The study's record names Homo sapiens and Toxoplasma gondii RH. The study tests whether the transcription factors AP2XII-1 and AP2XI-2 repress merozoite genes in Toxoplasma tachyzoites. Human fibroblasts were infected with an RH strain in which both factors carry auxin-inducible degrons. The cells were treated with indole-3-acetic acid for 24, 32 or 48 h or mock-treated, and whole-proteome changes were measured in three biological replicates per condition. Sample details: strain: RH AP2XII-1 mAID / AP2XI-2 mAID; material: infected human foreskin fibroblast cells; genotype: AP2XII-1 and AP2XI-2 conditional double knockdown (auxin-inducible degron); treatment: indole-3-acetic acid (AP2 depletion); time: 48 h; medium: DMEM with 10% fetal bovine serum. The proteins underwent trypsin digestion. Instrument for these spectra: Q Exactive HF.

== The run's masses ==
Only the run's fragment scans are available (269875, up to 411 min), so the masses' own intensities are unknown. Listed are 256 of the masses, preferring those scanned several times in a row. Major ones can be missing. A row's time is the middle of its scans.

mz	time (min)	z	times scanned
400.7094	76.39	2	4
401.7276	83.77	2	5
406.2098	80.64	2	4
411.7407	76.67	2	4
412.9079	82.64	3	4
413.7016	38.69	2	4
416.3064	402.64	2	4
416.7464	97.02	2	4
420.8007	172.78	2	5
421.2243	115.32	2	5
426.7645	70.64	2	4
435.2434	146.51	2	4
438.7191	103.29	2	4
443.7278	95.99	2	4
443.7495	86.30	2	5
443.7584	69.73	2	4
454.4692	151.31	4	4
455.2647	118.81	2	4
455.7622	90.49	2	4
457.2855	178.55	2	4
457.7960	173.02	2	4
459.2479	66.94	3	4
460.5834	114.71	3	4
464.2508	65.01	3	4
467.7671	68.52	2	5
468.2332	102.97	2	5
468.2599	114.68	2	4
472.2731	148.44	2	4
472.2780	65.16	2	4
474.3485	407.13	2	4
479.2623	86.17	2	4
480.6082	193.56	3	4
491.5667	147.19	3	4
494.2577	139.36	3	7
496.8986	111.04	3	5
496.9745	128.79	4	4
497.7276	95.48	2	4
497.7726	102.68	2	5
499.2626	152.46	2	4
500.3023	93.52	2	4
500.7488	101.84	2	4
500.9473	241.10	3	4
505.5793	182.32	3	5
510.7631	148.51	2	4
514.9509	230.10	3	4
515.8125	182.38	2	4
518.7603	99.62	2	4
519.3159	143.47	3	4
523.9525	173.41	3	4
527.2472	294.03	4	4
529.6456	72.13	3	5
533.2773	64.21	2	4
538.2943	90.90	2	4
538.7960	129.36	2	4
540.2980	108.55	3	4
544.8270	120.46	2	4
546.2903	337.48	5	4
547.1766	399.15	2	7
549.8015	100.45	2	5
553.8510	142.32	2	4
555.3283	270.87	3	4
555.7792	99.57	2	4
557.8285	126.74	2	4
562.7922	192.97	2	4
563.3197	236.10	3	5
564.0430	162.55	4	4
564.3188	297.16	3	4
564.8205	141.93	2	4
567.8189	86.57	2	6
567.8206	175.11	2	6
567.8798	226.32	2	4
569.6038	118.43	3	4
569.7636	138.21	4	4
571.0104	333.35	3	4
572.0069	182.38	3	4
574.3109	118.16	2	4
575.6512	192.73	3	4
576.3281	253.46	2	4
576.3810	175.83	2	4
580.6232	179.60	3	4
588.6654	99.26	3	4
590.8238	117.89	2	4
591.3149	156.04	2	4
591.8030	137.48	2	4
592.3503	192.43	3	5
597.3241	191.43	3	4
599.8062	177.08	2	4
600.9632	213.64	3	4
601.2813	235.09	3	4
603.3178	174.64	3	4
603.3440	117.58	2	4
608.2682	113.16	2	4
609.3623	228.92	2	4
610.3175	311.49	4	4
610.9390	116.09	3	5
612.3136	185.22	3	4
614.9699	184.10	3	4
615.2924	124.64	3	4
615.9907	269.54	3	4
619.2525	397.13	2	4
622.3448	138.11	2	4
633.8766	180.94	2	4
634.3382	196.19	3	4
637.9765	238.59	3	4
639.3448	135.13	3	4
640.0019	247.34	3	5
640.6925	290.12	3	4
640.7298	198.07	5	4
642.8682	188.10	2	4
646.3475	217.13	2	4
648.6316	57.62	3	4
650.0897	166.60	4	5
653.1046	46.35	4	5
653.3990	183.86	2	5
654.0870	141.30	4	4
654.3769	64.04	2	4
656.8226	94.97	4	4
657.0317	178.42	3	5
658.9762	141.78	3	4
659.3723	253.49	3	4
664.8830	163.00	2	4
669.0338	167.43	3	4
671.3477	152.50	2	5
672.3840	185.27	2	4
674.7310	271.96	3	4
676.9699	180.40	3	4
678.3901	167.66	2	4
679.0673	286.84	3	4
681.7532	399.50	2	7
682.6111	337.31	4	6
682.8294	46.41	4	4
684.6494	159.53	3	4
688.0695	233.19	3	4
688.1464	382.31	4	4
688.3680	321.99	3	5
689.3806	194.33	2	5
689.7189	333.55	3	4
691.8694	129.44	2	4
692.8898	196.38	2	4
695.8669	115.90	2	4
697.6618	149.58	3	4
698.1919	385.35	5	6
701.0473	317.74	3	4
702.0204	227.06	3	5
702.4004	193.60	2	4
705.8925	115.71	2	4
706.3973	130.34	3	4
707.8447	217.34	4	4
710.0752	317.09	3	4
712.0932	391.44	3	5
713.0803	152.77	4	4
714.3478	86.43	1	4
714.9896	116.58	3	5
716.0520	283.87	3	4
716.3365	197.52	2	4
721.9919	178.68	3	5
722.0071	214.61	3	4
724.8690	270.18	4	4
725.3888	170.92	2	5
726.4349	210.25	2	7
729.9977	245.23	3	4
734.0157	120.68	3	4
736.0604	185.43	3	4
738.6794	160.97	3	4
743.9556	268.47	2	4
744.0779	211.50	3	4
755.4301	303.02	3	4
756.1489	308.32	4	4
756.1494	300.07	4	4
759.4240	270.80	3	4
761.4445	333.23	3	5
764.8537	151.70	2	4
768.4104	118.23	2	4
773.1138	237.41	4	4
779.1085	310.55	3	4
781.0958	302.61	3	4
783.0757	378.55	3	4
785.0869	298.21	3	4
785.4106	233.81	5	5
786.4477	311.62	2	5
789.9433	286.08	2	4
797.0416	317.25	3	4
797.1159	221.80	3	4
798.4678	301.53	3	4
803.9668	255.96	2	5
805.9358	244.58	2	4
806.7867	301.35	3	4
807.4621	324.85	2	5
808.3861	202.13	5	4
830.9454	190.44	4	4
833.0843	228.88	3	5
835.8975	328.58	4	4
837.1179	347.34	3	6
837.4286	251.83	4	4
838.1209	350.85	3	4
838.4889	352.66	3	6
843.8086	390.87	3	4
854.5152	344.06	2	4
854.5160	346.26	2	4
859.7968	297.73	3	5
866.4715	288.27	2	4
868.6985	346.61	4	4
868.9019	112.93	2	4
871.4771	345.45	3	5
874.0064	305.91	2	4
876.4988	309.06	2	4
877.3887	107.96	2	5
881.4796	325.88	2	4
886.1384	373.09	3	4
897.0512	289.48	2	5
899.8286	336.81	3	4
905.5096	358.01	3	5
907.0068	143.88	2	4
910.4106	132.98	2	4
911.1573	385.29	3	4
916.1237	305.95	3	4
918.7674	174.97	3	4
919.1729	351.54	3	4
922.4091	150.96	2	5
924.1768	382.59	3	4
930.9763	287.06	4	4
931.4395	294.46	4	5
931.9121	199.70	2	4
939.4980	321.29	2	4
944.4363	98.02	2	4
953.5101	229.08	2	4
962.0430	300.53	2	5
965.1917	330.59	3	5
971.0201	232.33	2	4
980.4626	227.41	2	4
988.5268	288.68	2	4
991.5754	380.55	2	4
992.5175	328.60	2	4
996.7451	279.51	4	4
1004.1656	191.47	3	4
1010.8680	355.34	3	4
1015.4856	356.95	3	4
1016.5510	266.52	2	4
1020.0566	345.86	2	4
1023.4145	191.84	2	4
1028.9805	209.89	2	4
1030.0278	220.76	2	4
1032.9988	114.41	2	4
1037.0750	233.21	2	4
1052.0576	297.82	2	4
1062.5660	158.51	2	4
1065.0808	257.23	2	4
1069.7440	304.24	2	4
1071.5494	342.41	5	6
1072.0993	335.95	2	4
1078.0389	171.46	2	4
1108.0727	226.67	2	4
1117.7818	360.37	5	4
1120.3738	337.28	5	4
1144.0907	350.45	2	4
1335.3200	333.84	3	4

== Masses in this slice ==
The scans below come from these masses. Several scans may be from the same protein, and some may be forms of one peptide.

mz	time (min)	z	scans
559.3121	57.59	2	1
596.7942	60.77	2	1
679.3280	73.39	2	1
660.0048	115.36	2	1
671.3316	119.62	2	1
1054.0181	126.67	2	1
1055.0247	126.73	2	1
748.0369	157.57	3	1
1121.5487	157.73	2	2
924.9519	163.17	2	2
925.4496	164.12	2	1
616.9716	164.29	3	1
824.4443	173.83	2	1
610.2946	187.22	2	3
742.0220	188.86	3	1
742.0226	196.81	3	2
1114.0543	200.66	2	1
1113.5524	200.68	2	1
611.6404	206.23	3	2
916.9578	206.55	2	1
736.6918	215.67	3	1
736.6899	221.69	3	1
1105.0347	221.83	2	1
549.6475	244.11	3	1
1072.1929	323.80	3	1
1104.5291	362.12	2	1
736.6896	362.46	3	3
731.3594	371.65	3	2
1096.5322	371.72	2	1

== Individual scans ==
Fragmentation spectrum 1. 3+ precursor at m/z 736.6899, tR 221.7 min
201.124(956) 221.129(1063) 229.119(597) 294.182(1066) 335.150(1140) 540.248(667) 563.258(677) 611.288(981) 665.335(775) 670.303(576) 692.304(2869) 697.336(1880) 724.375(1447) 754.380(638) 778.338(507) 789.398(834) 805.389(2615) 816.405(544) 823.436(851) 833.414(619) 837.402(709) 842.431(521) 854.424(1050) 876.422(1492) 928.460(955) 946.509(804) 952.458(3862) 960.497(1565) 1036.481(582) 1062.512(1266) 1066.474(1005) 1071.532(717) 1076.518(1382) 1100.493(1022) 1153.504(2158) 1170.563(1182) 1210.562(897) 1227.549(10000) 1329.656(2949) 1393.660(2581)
Peptide call: EVIEC[Carbamidomethyl]AISAM[Oxidation]QHVLAMDFK, probability 0.99
What each peak is: 1393.66 y12, 697.34 y12^2, 960.50 y8, 724.38 y6, 294.18 y2, 611.29 y5, 201.12 a2, 823.44 y7, 789.40 y14^2, 665.34 y12-CH4SO^2, 1071.53 y9-NH3, 540.25 y4, 229.12 b2

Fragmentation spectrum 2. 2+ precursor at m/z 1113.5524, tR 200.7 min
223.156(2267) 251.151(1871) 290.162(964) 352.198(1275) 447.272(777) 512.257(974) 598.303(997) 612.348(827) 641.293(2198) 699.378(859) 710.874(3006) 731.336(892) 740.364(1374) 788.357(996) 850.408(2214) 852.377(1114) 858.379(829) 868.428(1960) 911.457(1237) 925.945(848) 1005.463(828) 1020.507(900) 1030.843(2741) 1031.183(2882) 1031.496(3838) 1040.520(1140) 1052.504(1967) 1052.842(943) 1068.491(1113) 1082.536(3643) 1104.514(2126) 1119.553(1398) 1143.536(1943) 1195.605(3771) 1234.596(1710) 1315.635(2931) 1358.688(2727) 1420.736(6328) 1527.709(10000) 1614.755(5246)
Peptide call: HITIFSPDGNLYQVEYAMK, probability 0.99
What each peak is: 1527.71 y13, 1614.76 y14, 1031.50 y8, 1195.61 b11, 1082.54 b10, 1315.64 y11, 1358.69 b12, 223.16 a2, 850.41 y7-H2O, 641.29 y5, 868.43 y7, 251.15 b2, 740.36 y6, 352.20 b3, 911.46 b8, 598.30 b11^2, 512.26 y4, 699.38 b6, 612.35 b5, 447.27 b4-H2O

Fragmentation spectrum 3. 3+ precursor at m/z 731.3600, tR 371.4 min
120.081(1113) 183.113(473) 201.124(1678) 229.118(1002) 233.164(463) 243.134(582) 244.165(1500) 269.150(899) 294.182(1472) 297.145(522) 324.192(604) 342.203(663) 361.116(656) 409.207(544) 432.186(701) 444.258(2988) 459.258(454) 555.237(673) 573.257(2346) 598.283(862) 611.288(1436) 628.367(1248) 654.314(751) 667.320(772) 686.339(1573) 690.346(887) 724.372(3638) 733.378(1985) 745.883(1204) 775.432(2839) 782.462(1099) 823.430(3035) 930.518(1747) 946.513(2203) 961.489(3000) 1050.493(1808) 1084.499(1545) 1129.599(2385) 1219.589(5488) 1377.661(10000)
Relative to scan 1, this peptide measures about 15.99 Da lighter. Shared peaks include that scan's b2, y2, y5, y6 and y7. Shifted by that mass: that scan's y12 to 1377.66.
Peptide call: EVIEC[Carbamidomethyl]AISAMQHVLAMDFK, probability 0.99
What each peak is: 1377.66 y12, 1219.59 y10, 724.37 y6, 823.43 y7, 201.12 a2, 294.18 y2, 611.29 y5, 745.88 y13^2, 120.08 immonium F, 229.12 b2, 342.20 b3, 361.12 int EC[Carbamidomethyl]A, 324.19 b3-H2O, 243.13 int IE, 409.21 y3, 297.15 y5-H2O^2

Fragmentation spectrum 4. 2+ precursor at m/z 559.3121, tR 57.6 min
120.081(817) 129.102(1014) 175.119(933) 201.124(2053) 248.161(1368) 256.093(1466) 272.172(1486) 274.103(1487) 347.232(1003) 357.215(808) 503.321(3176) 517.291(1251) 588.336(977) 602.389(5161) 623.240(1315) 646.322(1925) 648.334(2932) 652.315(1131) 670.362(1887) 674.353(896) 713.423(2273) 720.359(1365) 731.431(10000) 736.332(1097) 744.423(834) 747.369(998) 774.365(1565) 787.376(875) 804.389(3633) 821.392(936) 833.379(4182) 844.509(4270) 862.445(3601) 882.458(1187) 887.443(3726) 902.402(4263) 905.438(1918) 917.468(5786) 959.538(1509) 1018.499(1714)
Peptide call: ASDIEVGVVTK, probability 0.99
What each peak is: 731.43 y7, 602.39 y6, 844.51 y8, 503.32 y5, 713.42 y7-H2O, 959.54 y9, 274.10 b3, 256.09 b3-H2O, 248.16 y2, 129.10 y1-H2O, 347.23 y3, 357.22 y7-H2O^2

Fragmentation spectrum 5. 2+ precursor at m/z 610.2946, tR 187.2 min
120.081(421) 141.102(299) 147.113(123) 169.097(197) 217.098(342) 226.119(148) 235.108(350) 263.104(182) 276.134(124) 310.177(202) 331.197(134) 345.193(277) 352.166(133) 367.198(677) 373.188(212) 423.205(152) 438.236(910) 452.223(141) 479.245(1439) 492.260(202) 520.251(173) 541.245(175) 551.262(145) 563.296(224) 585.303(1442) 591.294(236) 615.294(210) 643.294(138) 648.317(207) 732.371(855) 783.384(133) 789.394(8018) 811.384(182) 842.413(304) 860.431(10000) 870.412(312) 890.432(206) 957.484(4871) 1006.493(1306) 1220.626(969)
Peptide call: FDPAGFFAGYK, probability 0.99
What each peak is: 860.43 y8, 789.39 y7, 957.48 y9, 585.30 y5, 479.25 y9^2, 438.24 y4, 732.37 y6, 367.20 y3, 120.08 immonium F, 235.11 a2, 141.10 int PA-CO, 591.29 int PAGFFA, 373.19 int PAGF, 310.18 y2, 169.10 int PA, 263.10 b2, 423.21 int AGFF, 226.12 int PAG, 352.17 int GFF, 276.13 int AGF, 147.11 y1

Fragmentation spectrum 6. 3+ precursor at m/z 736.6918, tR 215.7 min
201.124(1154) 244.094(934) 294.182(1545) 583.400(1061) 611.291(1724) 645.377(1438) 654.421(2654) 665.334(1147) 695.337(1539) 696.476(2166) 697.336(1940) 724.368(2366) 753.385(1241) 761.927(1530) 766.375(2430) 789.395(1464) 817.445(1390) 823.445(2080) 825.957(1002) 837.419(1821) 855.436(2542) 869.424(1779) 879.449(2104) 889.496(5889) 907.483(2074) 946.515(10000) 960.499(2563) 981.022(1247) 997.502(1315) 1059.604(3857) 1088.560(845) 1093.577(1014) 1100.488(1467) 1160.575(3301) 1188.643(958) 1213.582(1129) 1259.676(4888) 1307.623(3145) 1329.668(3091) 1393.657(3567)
The same precursor as scan 1, but 6 min earlier. Shared peaks include scan 1's y2, y5, y6, y7, y8, y12, y12^2 and y14^2.
Peptide call: EVIEC[Carbamidomethyl]AISAM[Oxidation]QHVLAMDFK, probability 0.99
What each peak is: 1393.66 y12, 1329.67 y12-CH4SO, 960.50 y8, 724.37 y6, 823.45 y7, 697.34 y12^2, 869.42 y15^2, 611.29 y5, 294.18 y2, 789.40 y14^2, 201.12 a2, 665.33 y12-CH4SO^2, 1088.56 y9
Likely interfering peptide: VLAELGPFPYPIR (2+, m/z 736.42): 645.38 y5, 889.50 y7, 946.52 y8, 1059.60 y9, 1188.64 y10, 1259.68 y11

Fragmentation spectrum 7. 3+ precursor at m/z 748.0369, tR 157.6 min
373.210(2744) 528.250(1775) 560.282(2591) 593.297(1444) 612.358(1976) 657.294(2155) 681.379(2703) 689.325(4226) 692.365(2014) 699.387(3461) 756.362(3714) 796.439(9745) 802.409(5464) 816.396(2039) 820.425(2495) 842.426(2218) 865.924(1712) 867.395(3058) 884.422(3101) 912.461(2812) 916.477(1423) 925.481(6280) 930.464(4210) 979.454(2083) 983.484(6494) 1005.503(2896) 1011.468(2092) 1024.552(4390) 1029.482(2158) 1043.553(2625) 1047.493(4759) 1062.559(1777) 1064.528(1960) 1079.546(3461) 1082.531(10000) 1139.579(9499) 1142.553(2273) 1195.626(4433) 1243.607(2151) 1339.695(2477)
Against scan 2, this peptide measures about 16.00 Da heavier. Recurring here: scan 2's b5, b6, b10 and b11. Shifted by that mass: scan 2's y4 to 528.25, y5 to 657.29, y6 to 756.36, y7 to 884.42, y8 to 1047.49.
Peptide call: HITIFSPDGNLYQVEYAM[Oxidation]K, probability 0.99
What each peak is: 1082.53 b10, 796.44 b7, 983.48 y8-CH4SO, 1047.49 y8, 1195.63 b11, 930.46 b16-H2O^2, 756.36 y6, 699.39 b6, 884.42 y7, 867.40 y7-NH3, 681.38 b6-H2O, 820.43 y7-CH4SO, 1142.55 y9-H2O, 1029.48 y8-H2O, 657.29 y5, 692.37 y6-CH4SO, 612.36 b5, 1064.53 b10-H2O, 528.25 y4, 593.30 y5-CH4SO

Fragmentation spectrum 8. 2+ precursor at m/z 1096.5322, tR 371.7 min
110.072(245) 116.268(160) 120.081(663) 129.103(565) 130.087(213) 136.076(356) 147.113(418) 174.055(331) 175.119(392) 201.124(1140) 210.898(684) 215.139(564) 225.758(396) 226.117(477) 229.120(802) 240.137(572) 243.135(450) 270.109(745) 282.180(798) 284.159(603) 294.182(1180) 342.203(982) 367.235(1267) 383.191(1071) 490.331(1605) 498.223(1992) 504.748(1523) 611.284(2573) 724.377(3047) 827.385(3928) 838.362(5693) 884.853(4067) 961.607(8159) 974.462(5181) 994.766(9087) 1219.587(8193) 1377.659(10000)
The same neutral mass as scan 3, in a different charge state and at about the same time. Shared peaks include scan 3's b2, b3, y2, y5, y6, y10 and y12.
Peptide call: EVIEC[Carbamidomethyl]AISAMQHVLAMDFK, probability 0.90
What each peak is: 1377.66 y12, 1219.59 y10, 724.38 y6, 611.28 y5, 294.18 y2, 201.12 a2, 342.20 b3, 229.12 b2, 120.08 immonium F, 129.10 y1-H2O, 147.11 y1, 110.07 immonium H, 130.09 y1-NH3

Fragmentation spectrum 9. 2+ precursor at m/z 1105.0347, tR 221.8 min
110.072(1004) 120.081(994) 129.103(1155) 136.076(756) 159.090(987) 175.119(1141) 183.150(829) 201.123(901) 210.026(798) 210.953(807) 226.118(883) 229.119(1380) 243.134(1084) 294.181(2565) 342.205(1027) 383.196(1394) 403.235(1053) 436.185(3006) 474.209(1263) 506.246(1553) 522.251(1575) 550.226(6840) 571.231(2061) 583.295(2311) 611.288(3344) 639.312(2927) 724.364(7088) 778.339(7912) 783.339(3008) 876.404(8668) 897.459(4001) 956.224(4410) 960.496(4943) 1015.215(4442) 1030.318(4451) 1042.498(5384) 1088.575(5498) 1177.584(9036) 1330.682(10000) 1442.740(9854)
Peptide call: EVIEC[Carbamidomethyl]AISAM[Oxidation]QHVLAMDFK isolated at M+1, probability 0.75
What each peak is: 724.36 y6, 1088.58 y9, 960.50 y8, 611.29 y5, 294.18 y2, 229.12 b2, 129.10 y1-H2O, 342.21 b3, 110.07 immonium H, 120.08 immonium F, 201.12 a2

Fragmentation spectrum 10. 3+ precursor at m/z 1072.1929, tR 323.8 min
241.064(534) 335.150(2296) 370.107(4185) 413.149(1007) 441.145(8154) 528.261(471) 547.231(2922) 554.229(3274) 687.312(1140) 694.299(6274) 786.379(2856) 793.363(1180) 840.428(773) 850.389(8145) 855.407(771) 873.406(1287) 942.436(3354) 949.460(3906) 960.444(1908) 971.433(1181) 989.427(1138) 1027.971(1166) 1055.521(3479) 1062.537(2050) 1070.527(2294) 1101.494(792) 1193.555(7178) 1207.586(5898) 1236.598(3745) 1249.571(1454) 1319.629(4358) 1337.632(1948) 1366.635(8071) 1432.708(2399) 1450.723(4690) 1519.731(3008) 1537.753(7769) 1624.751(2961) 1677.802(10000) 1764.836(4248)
Peptide call: HLDSSFVSSLYTLSPTIGSC[Carbamidomethyl]LVGVFPDC[Carbamidomethyl]R, probability 0.99
What each peak is: 1677.80 y15, 850.39 y7, 1366.64 y12, 1537.75 b14, 694.30 y5, 1450.72 b13, 1319.63 b12-H2O, 1764.84 y16, 949.46 y8, 1236.60 b11, 1055.52 b10-H2O, 942.44 b9-H2O, 1519.73 b14-H2O, 547.23 y4, 786.38 b7, 1432.71 b13-H2O, 335.15 y2, 1062.54 y9, 1337.63 b12, 960.44 b9, 873.41 b8, 793.36 y6, 687.31 b6, 855.41 b8-H2O, 528.26 b10-H2O^2

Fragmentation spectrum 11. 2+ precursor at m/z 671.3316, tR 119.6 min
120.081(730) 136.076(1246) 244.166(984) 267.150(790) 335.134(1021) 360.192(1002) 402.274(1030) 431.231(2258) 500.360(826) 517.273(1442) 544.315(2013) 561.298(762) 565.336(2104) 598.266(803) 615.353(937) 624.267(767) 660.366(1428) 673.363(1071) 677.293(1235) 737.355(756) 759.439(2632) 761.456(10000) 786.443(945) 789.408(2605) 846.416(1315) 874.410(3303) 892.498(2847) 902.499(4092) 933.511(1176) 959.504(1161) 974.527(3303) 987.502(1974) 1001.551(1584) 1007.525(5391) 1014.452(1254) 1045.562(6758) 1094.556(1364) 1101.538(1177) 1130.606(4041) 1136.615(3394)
Peptide call: NGYDMPVYALAK, probability 0.90
What each peak is: 761.46 y7, 1007.53 y9, 892.50 y8, 431.23 int PVYA, 565.34 y5, 544.32 int PVYAL, 136.08 immonium Y, 402.27 y4, 335.13 b3, 360.19 int PVY, 615.35 int PVYALA
Likely interfering peptide: FFASQSGDLVLR (2+, m/z 670.36): 500.36 y4, 759.44 y7, 974.53 y9, 1045.56 y10

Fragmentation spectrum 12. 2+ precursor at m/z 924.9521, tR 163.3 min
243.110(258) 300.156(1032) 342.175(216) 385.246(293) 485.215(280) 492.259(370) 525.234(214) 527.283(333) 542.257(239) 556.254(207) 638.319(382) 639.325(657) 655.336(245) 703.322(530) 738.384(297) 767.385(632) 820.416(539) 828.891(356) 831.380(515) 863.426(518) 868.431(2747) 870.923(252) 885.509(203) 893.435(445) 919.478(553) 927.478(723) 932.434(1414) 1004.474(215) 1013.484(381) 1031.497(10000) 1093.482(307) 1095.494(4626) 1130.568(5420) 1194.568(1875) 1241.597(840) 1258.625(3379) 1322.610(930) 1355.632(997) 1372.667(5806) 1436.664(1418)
Peptide call: IADINQVYTQFAYM[Oxidation]R, probability 0.99
What each peak is: 1031.50 y8-CH4SO, 1372.67 y11-CH4SO, 1130.57 y9-CH4SO, 1095.49 y8, 1258.63 y10-CH4SO, 868.43 y7-CH4SO, 1194.57 y9, 1436.66 y11, 932.43 y7, 300.16 b3, 1322.61 y10, 639.33 y5-CH4SO, 767.39 y6-CH4SO, 703.32 y5, 831.38 y6, 638.32 b6-NH3, 492.26 y4-CH4SO, 527.28 b5, 485.22 y3, 655.34 b6, 342.18 int NQV, 556.25 y4

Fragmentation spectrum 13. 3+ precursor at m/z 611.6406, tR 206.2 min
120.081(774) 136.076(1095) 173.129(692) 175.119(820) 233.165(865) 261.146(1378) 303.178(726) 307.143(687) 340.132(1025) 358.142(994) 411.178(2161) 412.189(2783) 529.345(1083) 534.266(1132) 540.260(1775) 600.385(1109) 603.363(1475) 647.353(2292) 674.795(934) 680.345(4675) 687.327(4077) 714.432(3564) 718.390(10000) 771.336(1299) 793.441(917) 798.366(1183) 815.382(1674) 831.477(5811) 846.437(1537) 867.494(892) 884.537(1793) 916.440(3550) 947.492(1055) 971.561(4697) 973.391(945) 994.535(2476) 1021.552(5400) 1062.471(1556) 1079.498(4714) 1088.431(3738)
Relative to scan 12, the neutral mass is about 15.99 Da lighter. Shifted by that mass: that scan's y4 to 540.26, y5 to 687.33, y6 to 815.38, y7 to 916.44, y8 to 1079.50.
Peptide call: IADINQVYTQFAYMR, probability 0.90
What each peak is: 1079.50 y8, 687.33 y5, 916.44 y7, 540.26 y4, 815.38 y6, 1062.47 y8-NH3, 798.37 y6-NH3, 136.08 immonium Y, 175.12 y1, 120.08 immonium F

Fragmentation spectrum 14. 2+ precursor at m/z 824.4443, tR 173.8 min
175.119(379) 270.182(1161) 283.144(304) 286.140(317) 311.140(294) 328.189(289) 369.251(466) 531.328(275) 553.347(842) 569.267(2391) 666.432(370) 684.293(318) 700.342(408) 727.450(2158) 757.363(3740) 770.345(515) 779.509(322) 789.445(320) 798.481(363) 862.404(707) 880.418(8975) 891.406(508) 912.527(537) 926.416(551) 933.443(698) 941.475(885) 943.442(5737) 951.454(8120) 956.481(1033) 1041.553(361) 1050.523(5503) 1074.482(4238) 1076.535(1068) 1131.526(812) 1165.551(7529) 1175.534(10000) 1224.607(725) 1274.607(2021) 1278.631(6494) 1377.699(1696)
Peptide call: GLVVLDVAPVDYSGSR isolated at M+1, probability 0.99
What each peak is: 880.42 y8, 951.45 y9, 1165.55 y11, 1278.63 y12, 1050.52 y10, 569.27 y5, 1377.70 y13, 270.18 b3, 862.40 y8-H2O, 933.44 y9-H2O, 369.25 b4, 175.12 y1, 684.29 y6, 286.14 int DVA, 328.19 int VLD

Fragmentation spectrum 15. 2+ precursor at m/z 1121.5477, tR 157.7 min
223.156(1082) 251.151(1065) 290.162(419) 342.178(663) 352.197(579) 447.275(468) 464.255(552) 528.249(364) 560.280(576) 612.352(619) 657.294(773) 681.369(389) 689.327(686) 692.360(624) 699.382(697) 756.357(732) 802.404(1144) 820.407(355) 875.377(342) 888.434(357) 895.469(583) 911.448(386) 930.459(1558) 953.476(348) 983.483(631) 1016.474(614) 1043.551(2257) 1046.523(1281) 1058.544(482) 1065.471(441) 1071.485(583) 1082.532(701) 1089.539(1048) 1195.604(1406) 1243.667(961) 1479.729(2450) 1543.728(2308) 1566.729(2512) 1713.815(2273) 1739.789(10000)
The same neutral mass as scan 7, in a different charge state and at about the same time. Shared peaks include scan 7's b5, b6, b10, b11, y4, y5 and y6.
Peptide call: HITIFSPDGNLYQVEYAM[Oxidation]K, probability 0.99
What each peak is: 1543.73 y13, 1713.82 y15-CH4SO, 930.46 b16-H2O^2, 1195.60 b11, 223.16 a2, 251.15 b2, 657.29 y5, 756.36 y6, 1082.53 b10, 699.38 b6, 983.48 y8-CH4SO, 692.36 y6-CH4SO, 612.35 b5, 352.20 b3, 447.28 b4-H2O, 681.37 b6-H2O, 911.45 b8, 528.25 y4

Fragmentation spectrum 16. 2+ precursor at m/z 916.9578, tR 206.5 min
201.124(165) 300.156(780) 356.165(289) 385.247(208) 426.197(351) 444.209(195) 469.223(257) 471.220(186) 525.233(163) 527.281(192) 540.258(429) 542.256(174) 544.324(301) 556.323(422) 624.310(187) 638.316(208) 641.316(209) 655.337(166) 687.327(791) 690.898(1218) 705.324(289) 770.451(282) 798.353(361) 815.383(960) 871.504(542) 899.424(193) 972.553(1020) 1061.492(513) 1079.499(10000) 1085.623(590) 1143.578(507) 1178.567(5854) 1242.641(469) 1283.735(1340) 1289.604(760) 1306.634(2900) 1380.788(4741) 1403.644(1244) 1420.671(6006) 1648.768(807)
The same neutral mass as scan 13, at another charge and at about the same time. The peaks in common include scan 13's y4, y5, y6 and y8.
Peptide call: IADINQVYTQFAYMR, probability 0.99
What each peak is: 1079.50 y8, 1420.67 y11, 1178.57 y9, 1306.63 y10, 1403.64 y11-NH3, 815.38 y6, 1648.77 y13, 687.33 y5, 300.16 b3, 1289.60 y10-NH3, 1061.49 y8-H2O, 540.26 y4, 798.35 y6-NH3, 469.22 y3, 638.32 b6-NH3, 899.42 y7-NH3, 527.28 b5, 471.22 int DINQ, 655.34 b6

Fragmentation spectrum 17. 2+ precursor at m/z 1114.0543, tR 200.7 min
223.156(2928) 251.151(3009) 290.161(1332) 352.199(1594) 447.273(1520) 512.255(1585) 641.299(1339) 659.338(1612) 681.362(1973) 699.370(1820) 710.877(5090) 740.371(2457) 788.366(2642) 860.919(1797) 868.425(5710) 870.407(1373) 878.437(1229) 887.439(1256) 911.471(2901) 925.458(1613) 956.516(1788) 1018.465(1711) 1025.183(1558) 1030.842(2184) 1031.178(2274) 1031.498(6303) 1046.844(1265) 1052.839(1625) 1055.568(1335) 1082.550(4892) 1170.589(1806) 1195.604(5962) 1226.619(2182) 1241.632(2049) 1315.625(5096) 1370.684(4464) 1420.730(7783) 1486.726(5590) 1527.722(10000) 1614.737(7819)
Peptide call: HITIFSPDGNLYQVEYAMK isolated at M+1, probability 0.99
What each peak is: 1527.72 y13, 1614.74 y14, 1031.50 y8, 1195.60 b11, 868.43 y7, 1486.73 b13, 1315.63 y11, 251.15 b2, 223.16 a2, 911.47 b8, 740.37 y6, 681.36 b6-H2O, 699.37 b6, 352.20 b3, 512.26 y4, 447.27 b4-H2O, 641.30 y5

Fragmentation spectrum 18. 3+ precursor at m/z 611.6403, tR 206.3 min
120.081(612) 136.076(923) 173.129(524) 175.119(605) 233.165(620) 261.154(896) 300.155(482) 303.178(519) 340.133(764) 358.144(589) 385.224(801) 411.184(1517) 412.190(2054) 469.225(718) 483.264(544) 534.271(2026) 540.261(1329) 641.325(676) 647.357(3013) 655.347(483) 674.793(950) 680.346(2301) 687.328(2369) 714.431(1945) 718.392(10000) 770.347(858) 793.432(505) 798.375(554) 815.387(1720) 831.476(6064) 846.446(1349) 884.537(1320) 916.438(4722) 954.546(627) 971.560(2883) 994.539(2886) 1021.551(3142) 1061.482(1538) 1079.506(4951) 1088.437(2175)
Same precursor as scan 13 and at about the same time. Shared peaks include that scan's y1, y4, y5, y6, y7 and y8.
Peptide call: IADINQVYTQFAYMR, probability 0.99
What each peak is: 1079.51 y8, 916.44 y7, 687.33 y5, 815.39 y6, 1061.48 y8-H2O, 540.26 y4, 136.08 immonium Y, 469.23 y3, 120.08 immonium F, 175.12 y1, 655.35 b6, 300.16 b3

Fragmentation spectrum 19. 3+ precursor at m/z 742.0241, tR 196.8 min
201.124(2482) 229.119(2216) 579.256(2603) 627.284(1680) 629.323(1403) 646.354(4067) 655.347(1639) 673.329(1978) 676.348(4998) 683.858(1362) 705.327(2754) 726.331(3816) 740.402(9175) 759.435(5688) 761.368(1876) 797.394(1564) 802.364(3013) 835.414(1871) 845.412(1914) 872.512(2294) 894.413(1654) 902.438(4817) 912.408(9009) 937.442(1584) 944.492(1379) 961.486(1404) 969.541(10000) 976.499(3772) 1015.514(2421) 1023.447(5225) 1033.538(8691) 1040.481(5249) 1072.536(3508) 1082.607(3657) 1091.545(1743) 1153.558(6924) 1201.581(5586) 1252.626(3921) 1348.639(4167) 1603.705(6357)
Against scan 6, the neutral mass is about 16.00 Da heavier. Moved by the same mass, divided by the ion's charge: scan 6's y5 to 627.28, y8 to 976.50, y12^2 to 705.33, y14^2 to 797.39.
Peptide call: EVIEC[Carbamidomethyl]AISAM[Oxidation]QHVLAM[Oxidation]DFK, probability 0.90
What each peak is: 902.44 b8, 976.50 y8, 705.33 y12^2, 201.12 a2, 229.12 b2, 627.28 y5, 797.39 y14^2

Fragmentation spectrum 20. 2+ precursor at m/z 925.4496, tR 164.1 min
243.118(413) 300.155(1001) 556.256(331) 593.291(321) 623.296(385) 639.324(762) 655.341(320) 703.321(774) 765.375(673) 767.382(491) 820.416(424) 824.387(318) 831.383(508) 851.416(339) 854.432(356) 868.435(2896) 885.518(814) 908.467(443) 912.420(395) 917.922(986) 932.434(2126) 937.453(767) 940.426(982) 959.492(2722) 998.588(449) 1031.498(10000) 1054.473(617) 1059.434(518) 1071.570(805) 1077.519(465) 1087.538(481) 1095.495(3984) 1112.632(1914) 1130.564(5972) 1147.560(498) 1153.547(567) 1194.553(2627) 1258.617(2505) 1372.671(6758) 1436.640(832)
Peptide call: IADINQVYTQFAYM[Oxidation]R isolated at M+1, probability 0.95
What each peak is: 1031.50 y8-CH4SO, 1372.67 y11-CH4SO, 1130.56 y9-CH4SO, 1095.50 y8, 868.44 y7-CH4SO, 1194.55 y9, 1258.62 y10-CH4SO, 932.43 y7, 300.16 b3, 703.32 y5, 639.32 y5-CH4SO, 831.38 y6, 767.38 y6-CH4SO, 556.26 y4, 655.34 b6, 824.39 y13-NH3^2

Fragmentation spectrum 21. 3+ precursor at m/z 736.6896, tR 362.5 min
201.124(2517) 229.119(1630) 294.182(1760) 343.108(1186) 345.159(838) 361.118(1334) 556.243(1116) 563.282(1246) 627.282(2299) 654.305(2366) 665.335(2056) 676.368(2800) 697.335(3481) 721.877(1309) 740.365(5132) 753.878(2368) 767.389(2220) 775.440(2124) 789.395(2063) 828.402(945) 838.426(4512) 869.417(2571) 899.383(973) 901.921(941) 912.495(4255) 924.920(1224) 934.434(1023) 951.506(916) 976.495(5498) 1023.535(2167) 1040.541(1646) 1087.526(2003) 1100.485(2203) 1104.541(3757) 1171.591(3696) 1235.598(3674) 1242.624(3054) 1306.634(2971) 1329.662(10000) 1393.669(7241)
Same precursor as scan 1, but 141 min later. A modification may sit on another residue here, which would move the fragments between the two sites. The peaks in common include that scan's b2, y2, y12, y12^2 and y14^2.
Peptide call: EVIEC[Carbamidomethyl]AISAMQHVLAM[Oxidation]DFK, probability 0.99
What each peak is: 1329.66 y12-CH4SO, 1393.67 y12, 976.50 y8, 740.37 y6, 912.50 y8-CH4SO, 1171.59 y10-CH4SO, 1235.60 y10, 697.34 y12^2, 1242.62 y11-CH4SO, 1306.63 y11, 676.37 y6-CH4SO, 869.42 y15^2, 201.12 a2, 753.88 y13^2, 627.28 y5, 775.44 y7-CH4SO, 789.40 y14^2, 665.34 y12-CH4SO^2, 1087.53 y9-NH3, 294.18 y2, 229.12 b2, 361.12 int EC[Carbamidomethyl]A, 721.88 y13-CH4SO^2, 563.28 y5-CH4SO, 924.92 y16-H2O^2, 343.11 int EC[Carbamidomethyl]A-H2O, 556.24 y4, 345.16 int C[Carbamidomethyl]AI

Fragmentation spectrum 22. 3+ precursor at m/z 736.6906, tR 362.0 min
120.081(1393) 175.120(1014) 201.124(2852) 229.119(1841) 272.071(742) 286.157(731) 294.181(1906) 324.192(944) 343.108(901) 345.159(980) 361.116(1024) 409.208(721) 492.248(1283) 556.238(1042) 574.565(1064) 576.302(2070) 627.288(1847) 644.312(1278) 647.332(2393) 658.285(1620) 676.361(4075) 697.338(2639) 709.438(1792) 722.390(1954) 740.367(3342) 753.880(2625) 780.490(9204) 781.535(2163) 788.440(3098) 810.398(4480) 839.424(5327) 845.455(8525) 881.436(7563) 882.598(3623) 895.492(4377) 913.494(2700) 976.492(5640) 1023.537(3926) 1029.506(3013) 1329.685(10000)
The same precursor as scan 1, but 140 min later. A modification may sit on another residue here, which would move the fragments between the two sites. The peaks in common include that scan's b2, y2 and y12^2.
Peptide call: EVIEC[Carbamidomethyl]AISAMQHVLAM[Oxidation]DFK, probability 0.99
What each peak is: 976.49 y8, 839.42 y7, 740.37 y6, 201.12 a2, 697.34 y12^2, 753.88 y13^2, 294.18 y2, 627.29 y5, 229.12 b2, 120.08 immonium F, 492.25 y4-CH4SO, 556.24 y4, 361.12 int EC[Carbamidomethyl]A, 345.16 int C[Carbamidomethyl]AI, 324.19 b3-H2O, 343.11 int EC[Carbamidomethyl]A-H2O, 409.21 y3

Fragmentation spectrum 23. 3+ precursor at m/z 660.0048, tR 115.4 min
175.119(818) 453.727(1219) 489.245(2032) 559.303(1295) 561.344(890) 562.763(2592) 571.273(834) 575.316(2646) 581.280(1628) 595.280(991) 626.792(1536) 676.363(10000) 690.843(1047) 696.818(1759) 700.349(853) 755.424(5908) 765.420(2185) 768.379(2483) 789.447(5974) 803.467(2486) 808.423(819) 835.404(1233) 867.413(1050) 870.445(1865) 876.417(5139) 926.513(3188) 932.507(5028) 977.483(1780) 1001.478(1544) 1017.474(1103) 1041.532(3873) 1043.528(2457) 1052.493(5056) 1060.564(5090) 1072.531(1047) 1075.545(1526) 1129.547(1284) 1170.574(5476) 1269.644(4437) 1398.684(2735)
Peptide call: ILSEHEVEDHLTSIAER, probability 0.99
What each peak is: 676.36 y6, 789.45 y7, 1170.57 y10, 876.42 y15^2, 1052.49 b9, 1269.64 y11, 1041.53 y9, 926.51 y8, 1398.68 y12, 575.32 y5, 768.38 y13^2, 867.41 y15-H2O^2, 690.84 y12-H2O^2, 595.28 b10^2, 808.42 b7, 175.12 y1

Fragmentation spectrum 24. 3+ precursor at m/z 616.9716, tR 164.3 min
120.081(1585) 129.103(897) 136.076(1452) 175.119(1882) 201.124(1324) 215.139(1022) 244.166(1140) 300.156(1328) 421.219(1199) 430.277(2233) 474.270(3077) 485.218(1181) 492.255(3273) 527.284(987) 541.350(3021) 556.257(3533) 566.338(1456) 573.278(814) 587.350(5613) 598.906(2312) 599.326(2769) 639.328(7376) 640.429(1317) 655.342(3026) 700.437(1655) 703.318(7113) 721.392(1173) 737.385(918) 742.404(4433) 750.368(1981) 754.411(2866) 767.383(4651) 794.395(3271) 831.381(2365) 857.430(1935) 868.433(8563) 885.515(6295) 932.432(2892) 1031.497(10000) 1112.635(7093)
The same neutral mass as scan 12, at another charge. The peaks in common include scan 12's b3, b5, b6, y3, y4, y5, y6 and y7.
Peptide call: IADINQVYTQFAYM[Oxidation]R, probability 0.99
What each peak is: 1031.50 y8-CH4SO, 868.43 y7-CH4SO, 639.33 y5-CH4SO, 703.32 y5, 767.38 y6-CH4SO, 556.26 y4, 492.26 y4-CH4SO, 655.34 b6, 932.43 y7, 754.41 b7, 831.38 y6, 175.12 y1, 120.08 immonium F, 136.08 immonium Y, 300.16 b3, 421.22 y3-CH4SO, 485.22 y3, 527.28 b5, 737.39 b7-NH3
Likely interfering peptide: IEVEEHNLGQILLADR (3+, m/z 617.00): 474.27 y4, 587.35 y5, 700.44 y6, 885.52 y8

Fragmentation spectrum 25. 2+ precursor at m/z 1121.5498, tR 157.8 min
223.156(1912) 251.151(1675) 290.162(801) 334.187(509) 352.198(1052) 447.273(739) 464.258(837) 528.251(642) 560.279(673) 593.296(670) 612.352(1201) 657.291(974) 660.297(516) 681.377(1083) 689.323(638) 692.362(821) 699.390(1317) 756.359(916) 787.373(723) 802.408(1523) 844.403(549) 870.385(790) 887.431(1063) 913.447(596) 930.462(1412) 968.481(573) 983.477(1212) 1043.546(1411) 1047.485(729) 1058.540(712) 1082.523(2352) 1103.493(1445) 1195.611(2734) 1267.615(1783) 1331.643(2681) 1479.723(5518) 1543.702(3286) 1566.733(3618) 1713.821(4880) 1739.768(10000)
The same neutral mass as scan 7, at another charge and at about the same time. The peaks in common include scan 7's b5, b6, b10, b11, y4, y5, y6 and y8.
Peptide call: HITIFSPDGNLYQVEYAM[Oxidation]K, probability 0.99
What each peak is: 1479.72 y13-CH4SO, 1713.82 y15-CH4SO, 1543.70 y13, 1195.61 b11, 1331.64 y11, 1082.52 b10, 223.16 a2, 251.15 b2, 930.46 b16-H2O^2, 699.39 b6, 612.35 b5, 681.38 b6-H2O, 352.20 b3, 657.29 y5, 756.36 y6, 692.36 y6-CH4SO, 447.27 b4-H2O, 1047.49 y8, 593.30 y5-CH4SO, 528.25 y4, 968.48 b9, 660.30 int PDGNLY, 334.19 b3-H2O

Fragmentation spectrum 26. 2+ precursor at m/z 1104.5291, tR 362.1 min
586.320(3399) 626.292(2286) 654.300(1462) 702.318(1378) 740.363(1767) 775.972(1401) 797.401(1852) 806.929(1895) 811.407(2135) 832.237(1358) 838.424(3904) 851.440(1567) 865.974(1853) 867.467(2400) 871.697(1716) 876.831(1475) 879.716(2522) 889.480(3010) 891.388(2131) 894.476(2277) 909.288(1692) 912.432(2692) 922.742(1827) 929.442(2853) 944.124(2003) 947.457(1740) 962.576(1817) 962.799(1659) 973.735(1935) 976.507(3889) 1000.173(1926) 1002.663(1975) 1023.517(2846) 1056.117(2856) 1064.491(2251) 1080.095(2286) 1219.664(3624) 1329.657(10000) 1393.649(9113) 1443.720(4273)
Same neutral mass as scan 21, in a different charge state and at about the same time. Shared peaks include that scan's y6, y8 and y12.
Peptide call: EVIEC[Carbamidomethyl]AISAMQHVLAM[Oxidation]DFK, probability 0.60
What each peak is: 1329.66 y12-CH4SO, 1393.65 y12, 976.51 y8, 797.40 b7-H2O, 740.36 y6, 702.32 b6

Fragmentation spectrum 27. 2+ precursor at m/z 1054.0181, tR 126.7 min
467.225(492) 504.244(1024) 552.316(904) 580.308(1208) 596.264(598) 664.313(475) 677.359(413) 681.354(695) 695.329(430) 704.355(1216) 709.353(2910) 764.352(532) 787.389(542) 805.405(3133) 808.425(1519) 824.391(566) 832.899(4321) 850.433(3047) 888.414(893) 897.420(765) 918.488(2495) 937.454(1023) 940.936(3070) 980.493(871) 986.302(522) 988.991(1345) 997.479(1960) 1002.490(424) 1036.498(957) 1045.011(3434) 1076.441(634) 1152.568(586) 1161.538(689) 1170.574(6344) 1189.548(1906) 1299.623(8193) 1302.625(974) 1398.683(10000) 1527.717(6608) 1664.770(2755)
Relative to scan 23, this peptide measures about 129.03 Da heavier. Shared peaks include scan 23's b7. Moved by the same mass: that scan's y5 to 704.36 (y6 here), y6 to 805.41 (y7 here), y7 to 918.49 (y8 here), y9 to 1170.57 (y10 here), y10 to 1299.62 (y11 here).
Peptide call: ILSEHEVEDHLTSIAERE, probability 0.99
What each peak is: 1398.68 y12, 1299.62 y11, 1527.72 y13, 1170.57 y10, 832.90 y14^2, 1045.01 precursor-H2O^2, 805.41 y7, 940.94 y16^2, 709.35 b6, 1664.77 y14, 918.49 y8, 997.48 y17^2, 1189.55 b10, 808.43 b7, 704.36 y6, 580.31 b5, 504.24 y4, 937.45 b8, 1302.63 b11, 552.32 a5, 888.41 y15-H2O^2, 980.49 b17^2, 897.42 y15^2, 681.35 a6, 1152.57 y10-H2O, 824.39 y14-NH3^2, 787.39 y7-H2O, 467.23 int LSEH

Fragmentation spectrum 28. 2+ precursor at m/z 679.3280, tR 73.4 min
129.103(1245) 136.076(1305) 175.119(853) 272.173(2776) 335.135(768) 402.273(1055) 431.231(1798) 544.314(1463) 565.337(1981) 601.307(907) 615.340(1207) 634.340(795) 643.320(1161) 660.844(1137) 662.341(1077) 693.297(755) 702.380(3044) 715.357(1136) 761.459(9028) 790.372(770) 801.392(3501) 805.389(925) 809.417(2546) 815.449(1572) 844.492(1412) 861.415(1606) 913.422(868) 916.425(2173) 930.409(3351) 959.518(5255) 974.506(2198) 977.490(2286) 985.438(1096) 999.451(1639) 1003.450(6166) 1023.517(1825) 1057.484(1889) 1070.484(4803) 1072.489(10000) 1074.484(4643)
Compared with scan 11, the neutral mass is about 15.99 Da heavier. The peaks in common include that scan's b3, y4, y5 and y7. Shifted by that mass: that scan's y9 to 1023.52.
Peptide call: NGYDM[Oxidation]PVYALAK, probability 0.90
What each peak is: 761.46 y7, 959.52 y9-CH4SO, 565.34 y5, 1023.52 y9, 844.49 y8-CH4SO, 136.08 immonium Y, 129.10 y1-H2O, 402.27 y4, 335.14 b3

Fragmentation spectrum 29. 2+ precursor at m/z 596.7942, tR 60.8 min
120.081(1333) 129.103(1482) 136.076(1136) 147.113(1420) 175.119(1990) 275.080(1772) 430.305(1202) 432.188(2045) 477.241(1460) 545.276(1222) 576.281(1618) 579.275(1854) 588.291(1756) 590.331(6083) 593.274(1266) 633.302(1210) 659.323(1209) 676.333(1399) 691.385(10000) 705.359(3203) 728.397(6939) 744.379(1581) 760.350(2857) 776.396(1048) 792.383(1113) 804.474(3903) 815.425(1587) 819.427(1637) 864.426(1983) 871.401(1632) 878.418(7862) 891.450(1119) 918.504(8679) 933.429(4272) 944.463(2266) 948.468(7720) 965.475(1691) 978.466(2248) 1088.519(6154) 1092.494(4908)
Peptide call: NC[Carbamidomethyl]NLTC[Carbamidomethyl]VAIK, probability 0.99
What each peak is: 691.39 y6, 918.50 y8, 590.33 y5, 804.47 y7, 275.08 b2, 588.29 precursor-NH3^2, 129.10 y1-H2O, 147.11 y1, 430.31 y4

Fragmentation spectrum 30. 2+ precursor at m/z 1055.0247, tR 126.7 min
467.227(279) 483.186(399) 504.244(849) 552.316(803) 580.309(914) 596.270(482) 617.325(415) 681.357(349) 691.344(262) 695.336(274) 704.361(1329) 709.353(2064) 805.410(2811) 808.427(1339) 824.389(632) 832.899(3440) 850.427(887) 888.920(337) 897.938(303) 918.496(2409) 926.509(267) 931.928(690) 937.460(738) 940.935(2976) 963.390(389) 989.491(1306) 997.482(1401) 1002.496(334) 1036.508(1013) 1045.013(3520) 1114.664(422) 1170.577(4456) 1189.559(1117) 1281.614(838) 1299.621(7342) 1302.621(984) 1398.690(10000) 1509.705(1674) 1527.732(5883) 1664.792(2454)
Peptide call: ILSEHEVEDHLTSIAERE isolated at M+2, probability 0.99
What each peak is: 1398.69 y12, 1299.62 y11, 1527.73 y13, 1170.58 y10, 1045.01 precursor-H2O^2, 832.90 y14^2, 940.94 y16^2, 805.41 y7, 1664.79 y14, 918.50 y8, 709.35 b6, 1509.71 y13-H2O, 997.48 y17^2, 808.43 b7, 704.36 y6, 1189.56 b10, 1302.62 b11, 580.31 b5, 504.24 y4, 1281.61 y11-H2O, 552.32 a5, 937.46 b8, 931.93 y16-H2O^2, 824.39 y14-NH3^2, 617.33 y5, 483.19 int SEHE, 681.36 a6, 888.92 y15-NH3^2, 467.23 int LSEH, 691.34 b6-H2O

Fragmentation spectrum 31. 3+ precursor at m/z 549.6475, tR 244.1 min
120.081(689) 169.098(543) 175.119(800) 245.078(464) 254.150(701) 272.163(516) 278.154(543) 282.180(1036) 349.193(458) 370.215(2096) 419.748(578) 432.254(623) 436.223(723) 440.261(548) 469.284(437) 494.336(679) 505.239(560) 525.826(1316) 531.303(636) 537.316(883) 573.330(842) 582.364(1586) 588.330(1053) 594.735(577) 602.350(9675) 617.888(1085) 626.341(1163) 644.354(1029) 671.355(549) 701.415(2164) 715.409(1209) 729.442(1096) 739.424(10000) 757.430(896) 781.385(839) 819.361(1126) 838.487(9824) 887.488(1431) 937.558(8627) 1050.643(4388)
Peptide call: EDAPALLVVHGLLGSR, probability 0.99
What each peak is: 739.42 y7, 838.49 y8, 937.56 y9, 1050.64 y10, 370.22 y7^2, 582.36 y11^2, 525.83 y10^2, 617.89 y12^2, 282.18 int PAL, 175.12 y1, 494.34 int PALLV, 432.25 y4, 419.75 y8^2, 169.10 int AP, 245.08 b2, 469.28 y9^2

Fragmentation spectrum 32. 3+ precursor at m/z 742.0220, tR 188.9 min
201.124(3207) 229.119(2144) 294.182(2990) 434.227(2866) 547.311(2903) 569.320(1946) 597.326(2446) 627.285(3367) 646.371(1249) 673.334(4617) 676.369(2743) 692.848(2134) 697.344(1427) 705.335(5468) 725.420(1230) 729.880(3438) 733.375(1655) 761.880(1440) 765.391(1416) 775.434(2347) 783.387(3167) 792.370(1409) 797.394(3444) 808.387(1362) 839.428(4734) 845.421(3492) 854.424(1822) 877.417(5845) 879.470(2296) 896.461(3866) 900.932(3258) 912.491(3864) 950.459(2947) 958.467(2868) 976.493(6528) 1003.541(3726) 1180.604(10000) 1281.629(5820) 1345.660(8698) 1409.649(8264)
Same precursor as scan 19, but 8 min earlier. Shared peaks include that scan's b2, y5, y8, y12^2 and y14^2.
Peptide call: EVIEC[Carbamidomethyl]AISAM[Oxidation]QHVLAM[Oxidation]DFK, probability 0.99
What each peak is: 1345.66 y12-CH4SO, 1409.65 y12, 976.49 y8, 877.42 y15^2, 705.34 y12^2, 839.43 y7, 673.33 y12-CH4SO^2, 912.49 y8-CH4SO, 797.39 y14^2, 729.88 y13-CH4SO^2, 627.29 y5, 201.12 a2, 294.18 y2, 958.47 y8-H2O, 676.37 y6-CH4SO, 775.43 y7-CH4SO, 229.12 b2, 761.88 y13^2, 765.39 y14-CH4SO^2

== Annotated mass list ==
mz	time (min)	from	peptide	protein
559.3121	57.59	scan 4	ASDIEVGVVTK	Proteasome subunit alpha type 6, putative (B9PPF2)
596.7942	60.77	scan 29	NC[Carbamidomethyl]NLTC[Carbamidomethyl]VAIK	Proteasome subunit alpha type 6, putative (B9PPF2)
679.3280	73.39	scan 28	NGYDM[Oxidation]PVYALAK	Proteasome subunit alpha type 6, putative (B9PPF2)
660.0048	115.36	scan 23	ILSEHEVEDHLTSIAER	Proteasome subunit alpha type 6, putative (B9PPF2)
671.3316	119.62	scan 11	NGYDMPVYALAK	Proteasome subunit alpha type 6, putative (B9PPF2)
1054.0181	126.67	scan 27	ILSEHEVEDHLTSIAERE	Proteasome subunit alpha type 6, putative (B9PPF2)
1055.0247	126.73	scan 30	ILSEHEVEDHLTSIAERE isolated at M+2	Proteasome subunit alpha type 6, putative (B9PPF2)
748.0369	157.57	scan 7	HITIFSPDGNLYQVEYAM[Oxidation]K	Proteasome subunit alpha type 6, putative (B9PPF2)
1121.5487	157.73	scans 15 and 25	HITIFSPDGNLYQVEYAM[Oxidation]K	Proteasome subunit alpha type 6, putative (B9PPF2)
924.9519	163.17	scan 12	IADINQVYTQFAYM[Oxidation]R	Proteasome subunit alpha type 6, putative (B9PPF2)
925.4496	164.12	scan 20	IADINQVYTQFAYM[Oxidation]R isolated at M+1	Proteasome subunit alpha type 6, putative (B9PPF2)
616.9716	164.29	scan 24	IADINQVYTQFAYM[Oxidation]R	Proteasome subunit alpha type 6, putative (B9PPF2)
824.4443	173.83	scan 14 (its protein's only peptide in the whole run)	GLVVLDVAPVDYSGSR isolated at M+1	Hydrolase, alpha/beta fold family domain-containing protein (V4ZC29) (rests on one peptide)
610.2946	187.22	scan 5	FDPAGFFAGYK	Proteasome subunit alpha type 6, putative (B9PPF2)
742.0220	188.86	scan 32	EVIEC[Carbamidomethyl]AISAM[Oxidation]QHVLAM[Oxidation]DFK	Proteasome subunit alpha type 6, putative (B9PPF2)
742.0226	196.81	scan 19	EVIEC[Carbamidomethyl]AISAM[Oxidation]QHVLAM[Oxidation]DFK	Proteasome subunit alpha type 6, putative (B9PPF2)
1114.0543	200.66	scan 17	HITIFSPDGNLYQVEYAMK isolated at M+1	Proteasome subunit alpha type 6, putative (B9PPF2)
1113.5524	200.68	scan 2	HITIFSPDGNLYQVEYAMK	Proteasome subunit alpha type 6, putative (B9PPF2)
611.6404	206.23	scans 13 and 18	IADINQVYTQFAYMR	Proteasome subunit alpha type 6, putative (B9PPF2)
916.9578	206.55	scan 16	IADINQVYTQFAYMR	Proteasome subunit alpha type 6, putative (B9PPF2)
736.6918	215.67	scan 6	EVIEC[Carbamidomethyl]AISAM[Oxidation]QHVLAMDFK	Proteasome subunit alpha type 6, putative (B9PPF2)
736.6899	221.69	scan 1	EVIEC[Carbamidomethyl]AISAM[Oxidation]QHVLAMDFK	Proteasome subunit alpha type 6, putative (B9PPF2)
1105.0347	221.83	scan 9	EVIEC[Carbamidomethyl]AISAM[Oxidation]QHVLAMDFK isolated at M+1 (uncertain)	Proteasome subunit alpha type 6, putative (B9PPF2), if the peptide is right
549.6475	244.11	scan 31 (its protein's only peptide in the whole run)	EDAPALLVVHGLLGSR	Hydrolase, alpha/beta fold family domain-containing protein (V4ZC29) (rests on one peptide)
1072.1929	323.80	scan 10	HLDSSFVSSLYTLSPTIGSC[Carbamidomethyl]LVGVFPDC[Carbamidomethyl]R	Proteasome subunit alpha type 6, putative (B9PPF2)
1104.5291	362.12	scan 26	EVIEC[Carbamidomethyl]AISAMQHVLAM[Oxidation]DFK (uncertain)	Proteasome subunit alpha type 6, putative (B9PPF2), if the peptide is right
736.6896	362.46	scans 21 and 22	EVIEC[Carbamidomethyl]AISAMQHVLAM[Oxidation]DFK	Proteasome subunit alpha type 6, putative (B9PPF2)
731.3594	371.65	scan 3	EVIEC[Carbamidomethyl]AISAMQHVLAMDFK	Proteasome subunit alpha type 6, putative (B9PPF2)
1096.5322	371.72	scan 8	EVIEC[Carbamidomethyl]AISAMQHVLAMDFK	Proteasome subunit alpha type 6, putative (B9PPF2)

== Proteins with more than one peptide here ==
- Scans 1, 2, 3, 4, 5, 6, 7, 8, 10, 11, 12, 13, 15, 16, 17, 18, 19, 20, 21, 22, 23, 24, 25, 27, 28, 29, 30 and 32: 10 peptides of Proteasome subunit alpha type 6, putative (BN1205_102380, B9PPF2, Toxoplasma gondii). These scans cover residues 13-31, 35-44, 67-95, 112-123, 125-139, 161-171, 200-229 and 236-253 of its 253 residues. Scans 9 and 26 may belong here too.
- Scans 14 and 31: 2 peptides of Hydrolase, alpha/beta fold family domain-containing protein (BN1205_090460, V4ZC29, Toxoplasma gondii). These scans cover residues 239-254 and 358-373 of its 594 residues.